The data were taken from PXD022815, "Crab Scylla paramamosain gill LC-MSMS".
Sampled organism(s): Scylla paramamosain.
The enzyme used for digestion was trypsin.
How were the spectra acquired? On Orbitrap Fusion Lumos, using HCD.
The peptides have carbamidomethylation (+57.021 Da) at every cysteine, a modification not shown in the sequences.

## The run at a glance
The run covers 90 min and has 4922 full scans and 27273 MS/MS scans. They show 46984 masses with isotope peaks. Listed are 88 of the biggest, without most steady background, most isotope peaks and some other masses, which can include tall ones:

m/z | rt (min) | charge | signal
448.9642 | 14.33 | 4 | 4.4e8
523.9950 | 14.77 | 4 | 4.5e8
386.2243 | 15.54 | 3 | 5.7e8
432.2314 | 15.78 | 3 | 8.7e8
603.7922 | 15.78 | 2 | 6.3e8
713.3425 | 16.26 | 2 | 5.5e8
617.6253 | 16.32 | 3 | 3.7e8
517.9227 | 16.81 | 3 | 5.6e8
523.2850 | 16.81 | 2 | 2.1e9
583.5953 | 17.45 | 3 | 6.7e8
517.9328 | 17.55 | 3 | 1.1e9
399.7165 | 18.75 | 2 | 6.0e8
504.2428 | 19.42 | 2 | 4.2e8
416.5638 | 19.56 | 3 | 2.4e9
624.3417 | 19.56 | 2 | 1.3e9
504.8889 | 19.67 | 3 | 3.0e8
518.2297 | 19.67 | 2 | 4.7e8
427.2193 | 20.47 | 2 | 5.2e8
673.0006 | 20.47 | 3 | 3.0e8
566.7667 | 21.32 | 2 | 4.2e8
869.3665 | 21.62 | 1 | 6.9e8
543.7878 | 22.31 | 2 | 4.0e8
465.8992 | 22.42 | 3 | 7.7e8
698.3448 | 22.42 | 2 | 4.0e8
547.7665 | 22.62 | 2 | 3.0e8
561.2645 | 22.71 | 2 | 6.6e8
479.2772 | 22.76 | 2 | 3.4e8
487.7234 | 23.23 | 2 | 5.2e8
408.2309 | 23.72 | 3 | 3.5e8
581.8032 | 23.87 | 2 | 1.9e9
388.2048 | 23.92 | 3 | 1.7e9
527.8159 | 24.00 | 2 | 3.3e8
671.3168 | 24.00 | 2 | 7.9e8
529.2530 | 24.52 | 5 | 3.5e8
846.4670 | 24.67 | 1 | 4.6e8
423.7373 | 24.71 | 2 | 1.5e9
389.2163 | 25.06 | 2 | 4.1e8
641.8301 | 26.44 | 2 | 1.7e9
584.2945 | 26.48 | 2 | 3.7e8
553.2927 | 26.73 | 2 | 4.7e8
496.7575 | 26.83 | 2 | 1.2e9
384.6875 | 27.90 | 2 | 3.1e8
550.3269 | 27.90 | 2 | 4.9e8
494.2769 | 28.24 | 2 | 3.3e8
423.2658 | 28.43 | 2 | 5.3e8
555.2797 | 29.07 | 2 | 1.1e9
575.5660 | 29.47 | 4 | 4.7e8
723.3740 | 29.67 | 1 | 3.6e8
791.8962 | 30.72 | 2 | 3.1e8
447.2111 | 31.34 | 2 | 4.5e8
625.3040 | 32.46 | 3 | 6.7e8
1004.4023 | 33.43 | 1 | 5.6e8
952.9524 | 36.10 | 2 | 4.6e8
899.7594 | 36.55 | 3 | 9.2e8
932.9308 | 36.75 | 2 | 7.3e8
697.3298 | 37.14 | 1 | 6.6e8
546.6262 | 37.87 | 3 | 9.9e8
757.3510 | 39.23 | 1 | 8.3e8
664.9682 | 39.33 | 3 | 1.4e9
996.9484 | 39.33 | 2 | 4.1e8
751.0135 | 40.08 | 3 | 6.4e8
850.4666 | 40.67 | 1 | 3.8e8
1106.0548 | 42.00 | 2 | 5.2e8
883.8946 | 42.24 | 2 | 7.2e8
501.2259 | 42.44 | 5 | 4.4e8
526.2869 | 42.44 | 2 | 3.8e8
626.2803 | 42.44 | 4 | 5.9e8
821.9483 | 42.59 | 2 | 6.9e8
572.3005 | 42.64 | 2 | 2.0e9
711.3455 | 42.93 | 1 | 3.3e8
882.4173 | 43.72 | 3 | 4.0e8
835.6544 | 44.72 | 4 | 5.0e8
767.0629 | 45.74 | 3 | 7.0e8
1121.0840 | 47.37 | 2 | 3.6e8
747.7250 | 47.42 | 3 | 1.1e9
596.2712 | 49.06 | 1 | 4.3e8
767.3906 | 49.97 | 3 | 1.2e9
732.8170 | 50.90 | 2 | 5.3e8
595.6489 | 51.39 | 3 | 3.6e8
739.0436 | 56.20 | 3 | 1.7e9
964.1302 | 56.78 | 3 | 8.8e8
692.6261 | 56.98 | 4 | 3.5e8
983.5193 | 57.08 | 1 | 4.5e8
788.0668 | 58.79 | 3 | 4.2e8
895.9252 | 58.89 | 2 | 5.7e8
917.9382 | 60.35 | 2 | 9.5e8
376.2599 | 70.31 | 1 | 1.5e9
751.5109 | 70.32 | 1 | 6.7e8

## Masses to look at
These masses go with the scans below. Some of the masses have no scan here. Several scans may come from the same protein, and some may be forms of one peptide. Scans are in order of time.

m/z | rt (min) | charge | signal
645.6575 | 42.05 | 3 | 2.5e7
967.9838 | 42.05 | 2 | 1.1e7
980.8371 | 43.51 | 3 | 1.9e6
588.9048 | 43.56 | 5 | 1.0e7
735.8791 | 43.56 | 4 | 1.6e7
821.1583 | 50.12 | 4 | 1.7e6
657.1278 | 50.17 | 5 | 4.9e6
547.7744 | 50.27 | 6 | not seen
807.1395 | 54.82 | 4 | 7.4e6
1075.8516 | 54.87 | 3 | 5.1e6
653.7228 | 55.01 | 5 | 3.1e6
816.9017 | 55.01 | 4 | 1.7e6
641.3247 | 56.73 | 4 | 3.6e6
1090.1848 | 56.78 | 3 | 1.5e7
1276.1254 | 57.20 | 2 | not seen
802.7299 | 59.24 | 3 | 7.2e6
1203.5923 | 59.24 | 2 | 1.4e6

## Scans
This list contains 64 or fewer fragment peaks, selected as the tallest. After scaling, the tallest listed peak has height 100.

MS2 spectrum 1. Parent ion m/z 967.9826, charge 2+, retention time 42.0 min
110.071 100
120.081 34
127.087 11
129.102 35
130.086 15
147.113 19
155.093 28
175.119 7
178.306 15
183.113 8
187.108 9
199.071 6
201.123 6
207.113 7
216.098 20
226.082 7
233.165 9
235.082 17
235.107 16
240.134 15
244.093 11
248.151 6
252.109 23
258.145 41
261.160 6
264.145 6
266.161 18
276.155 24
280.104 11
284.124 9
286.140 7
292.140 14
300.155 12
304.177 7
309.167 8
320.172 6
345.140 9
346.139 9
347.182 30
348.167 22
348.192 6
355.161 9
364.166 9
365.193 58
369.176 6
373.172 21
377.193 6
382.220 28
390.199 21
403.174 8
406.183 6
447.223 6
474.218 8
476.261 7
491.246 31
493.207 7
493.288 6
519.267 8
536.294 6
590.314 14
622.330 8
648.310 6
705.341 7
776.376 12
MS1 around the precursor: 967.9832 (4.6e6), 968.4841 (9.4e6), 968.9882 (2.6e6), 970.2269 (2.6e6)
Ranking:
1. LNHK[+43.0058]EFSFIADVTNEK	85%
From: Tyrosinase copper-binding domain-containing protein (O3P69_015327, A0AAW0T520)
Fragment annotation:
mz,ion
110.071,imm(H)
365.193,b3
258.145,y2-H2O
129.102,y1-H2O
120.081,imm(F)
491.246,y4
347.182,b3-H2O
276.155,y2
252.109,int NH
348.167,b3-NH3
390.199,y3
373.172,y3-NH3
216.098,int TN
147.113,y1
235.107,int FS
130.086,y1-NH3
590.314,y5
300.155,int IAD
776.376,y7
244.093,int NE
233.165,int FI-CO
345.140,int TNE
309.167,int HK[+43.0058]
519.267,b4-NH3
474.218,y4-NH3
183.113,int VT-H2O
207.113,int FS-CO
705.341,y6
286.140,int ADV
226.082,int NE-H2O
648.310,b5-NH3
201.123,int VT
261.160,int FI
536.294,b4
348.192,int SFI
447.223,int FIAD

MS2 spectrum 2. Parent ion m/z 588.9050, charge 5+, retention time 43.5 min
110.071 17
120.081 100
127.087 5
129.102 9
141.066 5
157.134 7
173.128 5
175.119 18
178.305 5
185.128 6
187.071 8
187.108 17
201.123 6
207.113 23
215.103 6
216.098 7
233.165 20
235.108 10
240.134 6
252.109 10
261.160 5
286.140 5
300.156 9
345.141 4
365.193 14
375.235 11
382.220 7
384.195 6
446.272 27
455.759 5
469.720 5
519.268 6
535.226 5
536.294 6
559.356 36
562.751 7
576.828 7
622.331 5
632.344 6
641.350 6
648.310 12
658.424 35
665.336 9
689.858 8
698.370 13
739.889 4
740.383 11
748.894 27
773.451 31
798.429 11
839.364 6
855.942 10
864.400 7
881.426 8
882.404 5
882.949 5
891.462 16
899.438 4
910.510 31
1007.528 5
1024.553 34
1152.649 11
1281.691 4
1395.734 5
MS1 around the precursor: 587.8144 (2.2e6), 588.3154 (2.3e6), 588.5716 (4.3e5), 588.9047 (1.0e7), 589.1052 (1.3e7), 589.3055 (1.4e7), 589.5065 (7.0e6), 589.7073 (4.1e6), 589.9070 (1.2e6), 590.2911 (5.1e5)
Relative to scan 1, this peptide measures about 1005.54 Da heavier. Shared peaks include scan 1's b3 and b4. Moved by the same mass: that scan's y1 to 1152.649 (y10 here), y2 to 1281.691 (y11 here), y3 to 1395.734 (y12 here).
Ranking:
1. LNHK[+43.0058]EFSFIADVTNEKNHDVLATVR	90%
From: Tyrosinase copper-binding domain-containing protein (O3P69_015327, A0AAW0T520)
Fragment annotation:
mz,ion
120.081,imm(F)
559.356,y5
658.424,y6
1024.553,y9
910.510,y8
773.451,y7
446.272,y4
748.894,y13 2+
207.113,int FS-CO
233.165,int FI-CO
175.119,y1
187.108,int DV-CO
110.071,imm(H)
891.462,y16 2+
365.193,b3
698.370,y12 2+
648.310,b5-NH3
1152.649,y10
740.383,y13-NH3 2+
375.235,y3
798.429,y14 2+
235.108,int FS
855.942,y15 2+
252.109,int NH
665.336,b5
300.156,int IAD
689.858,y12-NH3 2+
881.426,b7-H2O
187.071,int AD
216.098,int TN
576.828,y10 2+
157.134,int IA-CO
519.268,b4-NH3
641.350,y11 2+
185.128,int IA
215.103,int DV
536.294,b4
632.344,y17 3+
201.123,int VT
882.949,y16-NH3 2+
173.128,int VT-CO
455.759,y8 2+
286.140,int ADV
261.160,int FI
882.404,b7-NH3
1007.528,y9-NH3
1395.734,y12
899.438,b7
345.141,int TNE
739.889,y13-H2O 2+
1281.691,y11

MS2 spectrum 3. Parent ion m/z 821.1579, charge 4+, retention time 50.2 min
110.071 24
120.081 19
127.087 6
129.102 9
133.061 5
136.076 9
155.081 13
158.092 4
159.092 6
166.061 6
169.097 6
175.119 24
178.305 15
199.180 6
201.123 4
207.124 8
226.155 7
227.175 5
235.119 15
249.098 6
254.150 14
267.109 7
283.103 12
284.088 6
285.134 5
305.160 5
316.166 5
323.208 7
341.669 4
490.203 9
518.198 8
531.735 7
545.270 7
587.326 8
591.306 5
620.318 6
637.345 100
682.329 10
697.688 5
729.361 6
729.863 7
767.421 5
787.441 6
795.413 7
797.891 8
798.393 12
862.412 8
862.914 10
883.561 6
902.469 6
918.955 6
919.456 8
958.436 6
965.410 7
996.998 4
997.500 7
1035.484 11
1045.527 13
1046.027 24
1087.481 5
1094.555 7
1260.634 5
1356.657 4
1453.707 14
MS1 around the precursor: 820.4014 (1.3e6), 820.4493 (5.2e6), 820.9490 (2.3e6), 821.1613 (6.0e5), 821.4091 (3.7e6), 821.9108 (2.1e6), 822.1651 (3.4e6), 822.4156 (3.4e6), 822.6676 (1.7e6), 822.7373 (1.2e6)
Ranking:
1. QGDPHGKFDLPPGVLEHFETATRDPAFFR	90%
From: Tyrosinase copper-binding domain-containing protein (O3P69_015327, A0AAW0T520)
Fragment annotation:
mz,ion
637.345,y5
1046.027,y18 2+ M+1
175.119,y1
110.071,imm(H)
120.081,imm(F)
235.119,int PH
254.150,int PGV
155.081,int PG
1045.527,y18 2+
798.393,y13 2+ M+1
283.103,b3-H2O
862.914,y14 2+ M+1
682.329,int PHGKFD
518.198,b5-NH3
797.891,y13 2+
919.456,y15 2+ M+1
207.124,int PH-CO
862.412,y14 2+
267.109,int EH
997.500,y17 2+ M+1
729.863,y12 2+ M+1
965.410,b9-NH3
620.318,y5-NH3
127.087,int PG-CO
918.955,y15 2+
169.097,int PA
249.098,int EH-H2O
284.088,b3-NH3
729.361,y12 2+
316.166,int PAF
285.134,int HF
591.306,y10 2+
305.160,y2-NH3
158.092,a2
996.998,y17 2+

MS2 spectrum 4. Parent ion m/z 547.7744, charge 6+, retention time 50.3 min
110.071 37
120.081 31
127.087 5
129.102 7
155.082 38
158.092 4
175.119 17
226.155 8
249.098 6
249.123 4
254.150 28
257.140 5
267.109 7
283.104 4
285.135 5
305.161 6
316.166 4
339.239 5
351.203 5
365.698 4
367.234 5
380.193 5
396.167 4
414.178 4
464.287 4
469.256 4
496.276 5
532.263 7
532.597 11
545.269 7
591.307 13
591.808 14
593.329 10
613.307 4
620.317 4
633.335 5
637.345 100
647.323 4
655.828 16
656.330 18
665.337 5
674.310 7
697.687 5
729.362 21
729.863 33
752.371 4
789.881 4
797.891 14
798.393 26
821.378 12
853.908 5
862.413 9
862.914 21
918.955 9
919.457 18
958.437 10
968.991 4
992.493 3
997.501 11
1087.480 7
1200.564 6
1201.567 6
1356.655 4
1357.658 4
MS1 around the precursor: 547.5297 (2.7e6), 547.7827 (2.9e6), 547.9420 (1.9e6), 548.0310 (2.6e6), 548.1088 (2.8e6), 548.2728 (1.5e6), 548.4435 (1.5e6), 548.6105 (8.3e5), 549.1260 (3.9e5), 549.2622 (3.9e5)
Same neutral mass as scan 3, in a different charge state and at about the same time. The peaks in common include scan 3's y1, y5, y10 2+, y12 2+, y13 2+, y14 2+ and y15 2+.
Ranking:
1. QGDPHGKFDLPPGVLEHFETATRDPAFFR	90%
From: Tyrosinase copper-binding domain-containing protein (O3P69_015327, A0AAW0T520)
Fragment annotation:
mz,ion
637.345,y5
155.082,int PG
110.071,imm(H)
729.863,y12 2+ M+1
120.081,imm(F)
254.150,int PGV
798.393,y13 2+ M+1
729.362,y12 2+
656.330,y11 2+ M+1
919.457,y15 2+ M+1
175.119,y1
655.828,y11 2+
797.891,y13 2+
591.808,y10 2+ M+1
591.307,y10 2+
532.597,y13 3+ M+1
593.329,int PPGVLE
862.413,y14 2+
918.955,y15 2+
532.263,y13 3+
267.109,int EH
305.161,y2-NH3
249.098,int EH-H2O
496.276,int PGVLE
127.087,int PG-CO
351.203,int PPGV
380.193,int LEH
633.335,int PGVLEH
285.135,int HF
257.140,int HF-CO
367.234,int PGVL
752.371,y6
620.317,y5-NH3
283.104,b3-H2O
316.166,int PAF
464.287,int PPGVL
158.092,a2
469.256,y3
396.167,int EHF-H2O
414.178,int EHF
992.493,y8-NH3

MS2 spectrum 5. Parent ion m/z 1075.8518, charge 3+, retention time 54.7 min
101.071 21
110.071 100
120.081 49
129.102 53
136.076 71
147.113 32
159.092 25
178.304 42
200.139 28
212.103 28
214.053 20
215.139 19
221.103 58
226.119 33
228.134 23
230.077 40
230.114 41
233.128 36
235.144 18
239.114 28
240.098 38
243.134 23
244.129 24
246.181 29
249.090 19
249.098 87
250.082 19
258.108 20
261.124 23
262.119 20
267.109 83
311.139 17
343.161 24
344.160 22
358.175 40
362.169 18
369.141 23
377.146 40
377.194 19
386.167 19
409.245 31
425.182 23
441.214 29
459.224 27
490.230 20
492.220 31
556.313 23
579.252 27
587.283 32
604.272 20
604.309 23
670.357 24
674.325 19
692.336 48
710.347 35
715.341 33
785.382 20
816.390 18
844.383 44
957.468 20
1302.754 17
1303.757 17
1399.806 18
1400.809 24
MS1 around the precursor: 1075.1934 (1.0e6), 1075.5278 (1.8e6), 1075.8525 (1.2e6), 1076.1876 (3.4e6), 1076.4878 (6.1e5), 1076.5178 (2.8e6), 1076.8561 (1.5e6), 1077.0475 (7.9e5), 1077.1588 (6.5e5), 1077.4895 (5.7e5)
Ranking:
1. EHKDSLPPYTQQELEFDGVNIDNFYVK	90%
From: Tyrosinase copper-binding domain-containing protein (O3P69_015327, A0AAW0T520)
Fragment annotation:
mz,ion
110.071,imm(H)
249.098,b2-H2O
267.109,b2
136.076,imm(Y)
129.102,y1-H2O
120.081,imm(F)
692.336,b6-H2O
377.146,int DNF
358.175,int PPY
710.347,b6
715.341,int PPYTQQ
147.113,y1
587.283,int PPYTQ
409.245,y3
492.220,b4-H2O
246.181,y2
239.114,a2
579.252,b5-H2O
459.224,int PPYT
670.357,y5
343.161,int NID
425.182,int NFY
556.313,y4
344.160,int PYT-H2O
101.071,imm(Q)
490.230,int PYTQ
785.382,y6
377.194,b3-H2O
386.167,int QQE
362.169,int PYT

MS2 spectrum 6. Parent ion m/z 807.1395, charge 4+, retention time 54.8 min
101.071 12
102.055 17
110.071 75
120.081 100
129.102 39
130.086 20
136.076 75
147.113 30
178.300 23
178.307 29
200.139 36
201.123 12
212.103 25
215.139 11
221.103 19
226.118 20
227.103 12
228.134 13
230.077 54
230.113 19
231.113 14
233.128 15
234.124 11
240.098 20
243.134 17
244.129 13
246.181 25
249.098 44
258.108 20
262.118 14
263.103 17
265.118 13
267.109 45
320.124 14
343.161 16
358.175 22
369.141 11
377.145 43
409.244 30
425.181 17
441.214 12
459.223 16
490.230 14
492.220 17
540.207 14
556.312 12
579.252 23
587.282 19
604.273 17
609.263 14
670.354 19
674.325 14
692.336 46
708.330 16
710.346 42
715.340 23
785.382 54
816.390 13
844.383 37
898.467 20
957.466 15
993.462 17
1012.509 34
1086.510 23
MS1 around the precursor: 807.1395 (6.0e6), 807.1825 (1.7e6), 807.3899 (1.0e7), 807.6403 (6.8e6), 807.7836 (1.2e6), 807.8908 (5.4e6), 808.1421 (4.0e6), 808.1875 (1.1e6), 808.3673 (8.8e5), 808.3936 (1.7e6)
Same neutral mass as scan 5, at another charge and at about the same time. Shared peaks include that scan's b2, b6, y1, y2, y3, y4, y5 and y6.
Ranking:
1. EHKDSLPPYTQQELEFDGVNIDNFYVK	90%
From: Tyrosinase copper-binding domain-containing protein (O3P69_015327, A0AAW0T520)
Fragment annotation:
mz,ion
120.081,imm(F)
110.071,imm(H)
136.076,imm(Y)
230.077,int DN
785.382,y6
692.336,b6-H2O
267.109,b2
249.098,b2-H2O
377.145,int DNF
710.346,b6
129.102,y1-H2O
200.139,int NI-CO
1012.509,y8
147.113,y1
409.244,y3
246.181,y2
212.103,int TQ-H2O
715.340,int PPYTQQ
579.252,b5-H2O
358.175,int PPY
898.467,y7
240.098,int QE-H2O
130.086,y1-NH3
258.108,int QE
587.282,int PPYTQ
670.354,y5
230.113,int TQ
102.055,a1
243.134,int EL
425.181,int NFY
492.220,b4-H2O
263.103,int FD
459.223,int PPYT
343.161,int NID
540.207,int DNFY
320.124,int FDG
490.230,int PYTQ
262.118,int NF
228.134,int NI
244.129,int KD
265.118,int YT
101.071,imm(Q)
556.312,y4
201.123,int SL
234.124,int NF-CO
215.139,int EL-CO

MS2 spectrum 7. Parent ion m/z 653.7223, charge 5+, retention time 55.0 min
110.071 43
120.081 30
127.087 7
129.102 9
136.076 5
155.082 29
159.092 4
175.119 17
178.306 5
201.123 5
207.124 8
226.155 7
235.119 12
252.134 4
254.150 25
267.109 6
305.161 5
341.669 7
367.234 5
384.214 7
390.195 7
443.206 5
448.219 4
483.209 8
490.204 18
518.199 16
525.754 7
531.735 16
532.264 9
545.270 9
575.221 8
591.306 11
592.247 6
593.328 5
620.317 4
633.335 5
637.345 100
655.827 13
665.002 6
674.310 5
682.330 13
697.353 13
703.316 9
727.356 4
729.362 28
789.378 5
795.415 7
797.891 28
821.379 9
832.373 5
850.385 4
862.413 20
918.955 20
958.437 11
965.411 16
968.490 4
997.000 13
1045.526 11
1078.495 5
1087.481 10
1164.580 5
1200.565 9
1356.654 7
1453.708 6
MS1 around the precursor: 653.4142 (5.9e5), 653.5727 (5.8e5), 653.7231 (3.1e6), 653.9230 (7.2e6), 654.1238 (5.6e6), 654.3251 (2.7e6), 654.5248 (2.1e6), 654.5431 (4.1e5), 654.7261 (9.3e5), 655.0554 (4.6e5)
Compared with scan 3, this peptide measures about 17.03 Da lighter. The peaks in common include that scan's y5, y10 2+, y12 2+, y13 2+, y14 2+, y15 2+, y17 2+ and y18 2+.
Ranking:
1. [-17.0265]-QGDPHGKFDLPPGVLEHFETATRDPAFFR	99%
From: Tyrosinase copper-binding domain-containing protein (O3P69_015327, A0AAW0T520)
Fragment annotation:
mz,ion
637.345,y5
110.071,imm(H)
120.081,imm(F)
155.082,int PG
729.362,y12 2+
797.891,y13 2+
254.150,int PGV
918.955,y15 2+
862.413,y14 2+
490.204,a5
175.119,y1
518.199,b5
965.411,b9
997.000,y17 2+
697.353,y18 3+
682.330,int PHGKFD
655.827,y11 2+
235.119,int PH
591.306,y10 2+
1045.526,y18 2+
703.316,b7
532.264,y13 3+
207.124,int PH-CO
575.221,b6
483.209,b9 2+
127.087,int PG-CO
665.002,y17 3+
267.109,int EH
633.335,int PGVLEH
832.373,b8-H2O
1078.495,b10
593.328,int PPGVLE
789.378,y13-NH3 2+
367.234,int PGVL
305.161,y2-NH3
1164.580,y10-NH3
448.219,int GKFD
968.490,y16 2+
252.134,int PPG
850.385,b8
620.317,y5-NH3

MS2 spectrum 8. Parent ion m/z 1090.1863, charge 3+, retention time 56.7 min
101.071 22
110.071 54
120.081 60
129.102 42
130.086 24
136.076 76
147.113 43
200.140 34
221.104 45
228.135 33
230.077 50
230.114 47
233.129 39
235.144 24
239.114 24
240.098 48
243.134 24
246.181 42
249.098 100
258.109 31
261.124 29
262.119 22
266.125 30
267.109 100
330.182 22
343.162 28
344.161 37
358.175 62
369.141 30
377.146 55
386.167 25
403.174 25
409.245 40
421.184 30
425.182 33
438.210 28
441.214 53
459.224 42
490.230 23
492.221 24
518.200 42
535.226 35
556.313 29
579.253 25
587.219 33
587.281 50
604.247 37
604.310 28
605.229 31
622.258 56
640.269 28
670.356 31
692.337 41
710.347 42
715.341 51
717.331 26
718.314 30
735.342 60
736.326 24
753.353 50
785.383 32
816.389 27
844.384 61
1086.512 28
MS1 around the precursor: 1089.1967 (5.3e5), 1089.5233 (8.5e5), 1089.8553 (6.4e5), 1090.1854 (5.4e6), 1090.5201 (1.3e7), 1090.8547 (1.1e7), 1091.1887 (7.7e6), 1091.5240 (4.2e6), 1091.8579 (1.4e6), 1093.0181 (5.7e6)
Ranking:
1. EHK[+43.0058]DSLPPYTQQELEFDGVNIDNFYVK	35%
From: Tyrosinase copper-binding domain-containing protein (O3P69_015327, A0AAW0T520), if the peptide is right
Fragment annotation:
mz,ion
267.109,b2
249.098,b2-H2O
136.076,imm(Y)
358.175,int PPY
120.081,imm(F)
735.342,b6-H2O
622.258,b5-H2O
377.146,int DNF
110.071,imm(H)
715.341,int PPYTQQ
587.281,int PPYTQ
753.353,b6
147.113,y1
246.181,y2
459.224,int PPYT
129.102,y1-H2O
409.245,y3
535.226,b4-H2O
425.182,int NFY
785.383,y6
670.356,y5
421.184,b3-NH3
556.313,y4
438.210,b3
640.269,b5
343.162,int NID
386.167,int QQE
130.086,y1-NH3
736.326,b6-NH3
239.114,a2
490.230,int PYTQ
101.071,imm(Q)

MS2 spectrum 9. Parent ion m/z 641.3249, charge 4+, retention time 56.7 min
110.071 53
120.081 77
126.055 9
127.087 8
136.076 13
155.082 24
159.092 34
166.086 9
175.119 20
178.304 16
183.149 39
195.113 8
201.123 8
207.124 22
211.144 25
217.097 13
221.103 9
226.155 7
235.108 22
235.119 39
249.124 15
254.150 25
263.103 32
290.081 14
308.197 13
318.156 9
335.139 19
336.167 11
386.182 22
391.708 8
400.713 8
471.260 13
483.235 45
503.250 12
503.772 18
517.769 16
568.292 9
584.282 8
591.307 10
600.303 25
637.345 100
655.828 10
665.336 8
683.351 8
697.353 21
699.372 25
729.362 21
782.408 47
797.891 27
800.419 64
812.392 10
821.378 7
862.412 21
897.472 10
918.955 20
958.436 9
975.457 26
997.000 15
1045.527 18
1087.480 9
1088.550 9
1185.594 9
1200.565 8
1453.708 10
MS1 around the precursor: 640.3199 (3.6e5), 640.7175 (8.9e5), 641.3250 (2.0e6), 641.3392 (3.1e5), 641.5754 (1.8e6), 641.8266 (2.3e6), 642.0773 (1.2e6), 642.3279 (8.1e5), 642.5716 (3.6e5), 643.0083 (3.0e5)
Relative to scan 3, this peptide measures about 719.33 Da lighter. The peaks in common include scan 3's y5, y10 2+, y12 2+, y13 2+, y14 2+, y15 2+, y17 2+ and y18 2+.
Ranking:
1. FDLPPGVLEHFETATRDPAFFR	99%
From: Tyrosinase copper-binding domain-containing protein (O3P69_015327, A0AAW0T520)
Fragment annotation:
mz,ion
637.345,y5
120.081,imm(F)
110.071,imm(H)
263.103,b2
797.891,y13 2+
254.150,int PGV
235.108,a2
729.362,y12 2+
697.353,y18 3+
862.412,y14 2+
175.119,y1
918.955,y15 2+
1045.527,y18 2+
997.000,y17 2+
308.197,int LPP
591.307,y10 2+
655.828,y11 2+

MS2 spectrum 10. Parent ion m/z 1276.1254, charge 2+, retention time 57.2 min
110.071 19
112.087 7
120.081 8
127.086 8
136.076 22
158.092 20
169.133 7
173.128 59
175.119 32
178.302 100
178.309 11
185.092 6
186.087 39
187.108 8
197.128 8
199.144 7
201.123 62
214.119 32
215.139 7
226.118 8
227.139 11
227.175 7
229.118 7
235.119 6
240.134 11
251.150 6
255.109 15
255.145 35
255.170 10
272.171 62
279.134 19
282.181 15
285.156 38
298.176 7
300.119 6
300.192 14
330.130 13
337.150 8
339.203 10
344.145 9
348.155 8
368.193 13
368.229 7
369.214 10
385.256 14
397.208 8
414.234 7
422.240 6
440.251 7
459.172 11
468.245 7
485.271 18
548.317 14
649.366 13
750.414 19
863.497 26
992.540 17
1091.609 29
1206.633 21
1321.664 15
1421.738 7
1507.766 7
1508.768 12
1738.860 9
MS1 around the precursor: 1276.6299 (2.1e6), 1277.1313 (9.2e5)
Ranking:
1. SLVNAVDDTESVDDVEITTYIPR	99%
From: Tyrosinase copper-binding domain-containing protein (O3P69_015327, A0AAW0T520)
Fragment annotation:
mz,ion
272.171,y2
201.123,b2
173.128,a2
186.087,int NA
285.156,int VNA
255.145,y2-NH3
214.119,int VN
175.119,y1
1091.609,y9
863.497,y7
136.076,imm(Y)
1206.633,y10
158.092,y1-NH3
750.414,y6
485.271,b5
992.540,y8
1321.664,y11
282.181,b3-H2O
300.192,b3
385.256,y3
548.317,y4
330.130,int VDD
649.366,y5
1508.768,y13 M+1
459.172,int DDVE
344.145,int DVE
397.208,b4-NH3
197.128,int IT-H2O
187.108,int SV
1507.766,y13
229.118,int VE
468.245,b5-NH3
368.229,y3-NH3
112.087,imm(R-NH3)
414.234,b4
215.139,int IT

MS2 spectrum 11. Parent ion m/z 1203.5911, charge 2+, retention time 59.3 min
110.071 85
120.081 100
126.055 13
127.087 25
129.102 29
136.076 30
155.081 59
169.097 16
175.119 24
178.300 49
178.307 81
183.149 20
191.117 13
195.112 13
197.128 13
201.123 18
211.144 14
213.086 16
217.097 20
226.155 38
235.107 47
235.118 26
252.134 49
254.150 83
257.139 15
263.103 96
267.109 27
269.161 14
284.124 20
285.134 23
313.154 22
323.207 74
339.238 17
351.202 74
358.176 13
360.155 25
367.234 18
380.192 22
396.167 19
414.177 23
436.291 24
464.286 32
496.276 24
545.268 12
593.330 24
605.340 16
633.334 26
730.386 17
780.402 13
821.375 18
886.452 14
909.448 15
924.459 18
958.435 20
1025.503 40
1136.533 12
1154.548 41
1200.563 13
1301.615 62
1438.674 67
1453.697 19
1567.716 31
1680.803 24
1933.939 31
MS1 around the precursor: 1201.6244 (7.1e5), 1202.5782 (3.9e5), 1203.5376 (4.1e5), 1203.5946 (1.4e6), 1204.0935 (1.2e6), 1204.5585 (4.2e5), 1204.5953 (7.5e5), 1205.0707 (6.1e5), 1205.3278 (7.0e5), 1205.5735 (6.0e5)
Ranking:
1. FDLPPGVLEHFETATRDPAFF	99%
From: Tyrosinase copper-binding domain-containing protein (O3P69_015327, A0AAW0T520)
Fragment annotation:
mz,ion
120.081,imm(F)
263.103,b2
110.071,imm(H)
254.150,int PGV
351.202,int PPGV
1438.674,y12
1301.615,y11
252.134,int PPG
235.107,a2
1154.548,y10
1025.503,y9
464.286,int PPGVL
1933.939,y17
1567.716,y13
633.334,int PGVLEH
593.330,int PPGVLE
1680.803,y14
496.276,int PGVLE
414.177,int EHF
313.154,y2
380.192,int LEH
284.124,int DPA
396.167,int EHF-H2O
924.459,y8
367.234,int PGVL
358.176,b3-H2O
1136.533,y10-H2O

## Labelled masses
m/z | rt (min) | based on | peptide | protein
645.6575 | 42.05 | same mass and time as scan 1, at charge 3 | LNHK[+43.0058]EFSFIADVTNEK | Tyrosinase copper-binding domain-containing protein (A0AAW0T520)
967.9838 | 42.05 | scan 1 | LNHK[+43.0058]EFSFIADVTNEK | Tyrosinase copper-binding domain-containing protein (A0AAW0T520)
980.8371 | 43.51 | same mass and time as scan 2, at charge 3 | LNHK[+43.0058]EFSFIADVTNEKNHDVLATVR | Tyrosinase copper-binding domain-containing protein (A0AAW0T520)
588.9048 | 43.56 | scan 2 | LNHK[+43.0058]EFSFIADVTNEKNHDVLATVR | Tyrosinase copper-binding domain-containing protein (A0AAW0T520)
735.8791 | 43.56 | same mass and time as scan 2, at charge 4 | LNHK[+43.0058]EFSFIADVTNEKNHDVLATVR | Tyrosinase copper-binding domain-containing protein (A0AAW0T520)
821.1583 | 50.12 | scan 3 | QGDPHGKFDLPPGVLEHFETATRDPAFFR | Tyrosinase copper-binding domain-containing protein (A0AAW0T520)
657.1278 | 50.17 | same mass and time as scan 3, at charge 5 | QGDPHGKFDLPPGVLEHFETATRDPAFFR | Tyrosinase copper-binding domain-containing protein (A0AAW0T520)
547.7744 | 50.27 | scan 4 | QGDPHGKFDLPPGVLEHFETATRDPAFFR | Tyrosinase copper-binding domain-containing protein (A0AAW0T520)
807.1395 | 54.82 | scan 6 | EHKDSLPPYTQQELEFDGVNIDNFYVK | Tyrosinase copper-binding domain-containing protein (A0AAW0T520)
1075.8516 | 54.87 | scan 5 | EHKDSLPPYTQQELEFDGVNIDNFYVK | Tyrosinase copper-binding domain-containing protein (A0AAW0T520)
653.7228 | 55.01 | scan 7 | [-17.0265]-QGDPHGKFDLPPGVLEHFETATRDPAFFR | Tyrosinase copper-binding domain-containing protein (A0AAW0T520)
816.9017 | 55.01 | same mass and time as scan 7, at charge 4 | [-17.0265]-QGDPHGKFDLPPGVLEHFETATRDPAFFR | Tyrosinase copper-binding domain-containing protein (A0AAW0T520)
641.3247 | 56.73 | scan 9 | FDLPPGVLEHFETATRDPAFFR | Tyrosinase copper-binding domain-containing protein (A0AAW0T520)
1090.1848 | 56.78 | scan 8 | EHK[+43.0058]DSLPPYTQQELEFDGVNIDNFYVK (only a guess) | Tyrosinase copper-binding domain-containing protein (A0AAW0T520), if the peptide is right
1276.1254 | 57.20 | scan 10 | SLVNAVDDTESVDDVEITTYIPR | Tyrosinase copper-binding domain-containing protein (A0AAW0T520)
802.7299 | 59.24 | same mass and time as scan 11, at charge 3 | FDLPPGVLEHFETATRDPAFF | Tyrosinase copper-binding domain-containing protein (A0AAW0T520)
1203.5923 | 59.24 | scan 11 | FDLPPGVLEHFETATRDPAFF | Tyrosinase copper-binding domain-containing protein (A0AAW0T520)

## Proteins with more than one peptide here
- Scans 1, 2, 3, 4, 5, 6, 7, 9, 10 and 11: 7 peptides of Tyrosinase copper-binding domain-containing protein (O3P69_015327, A0AAW0T520). These scans cover residues 371-399, 410-436 and 449-496 of its 668 residues. Scan 8 may belong here too.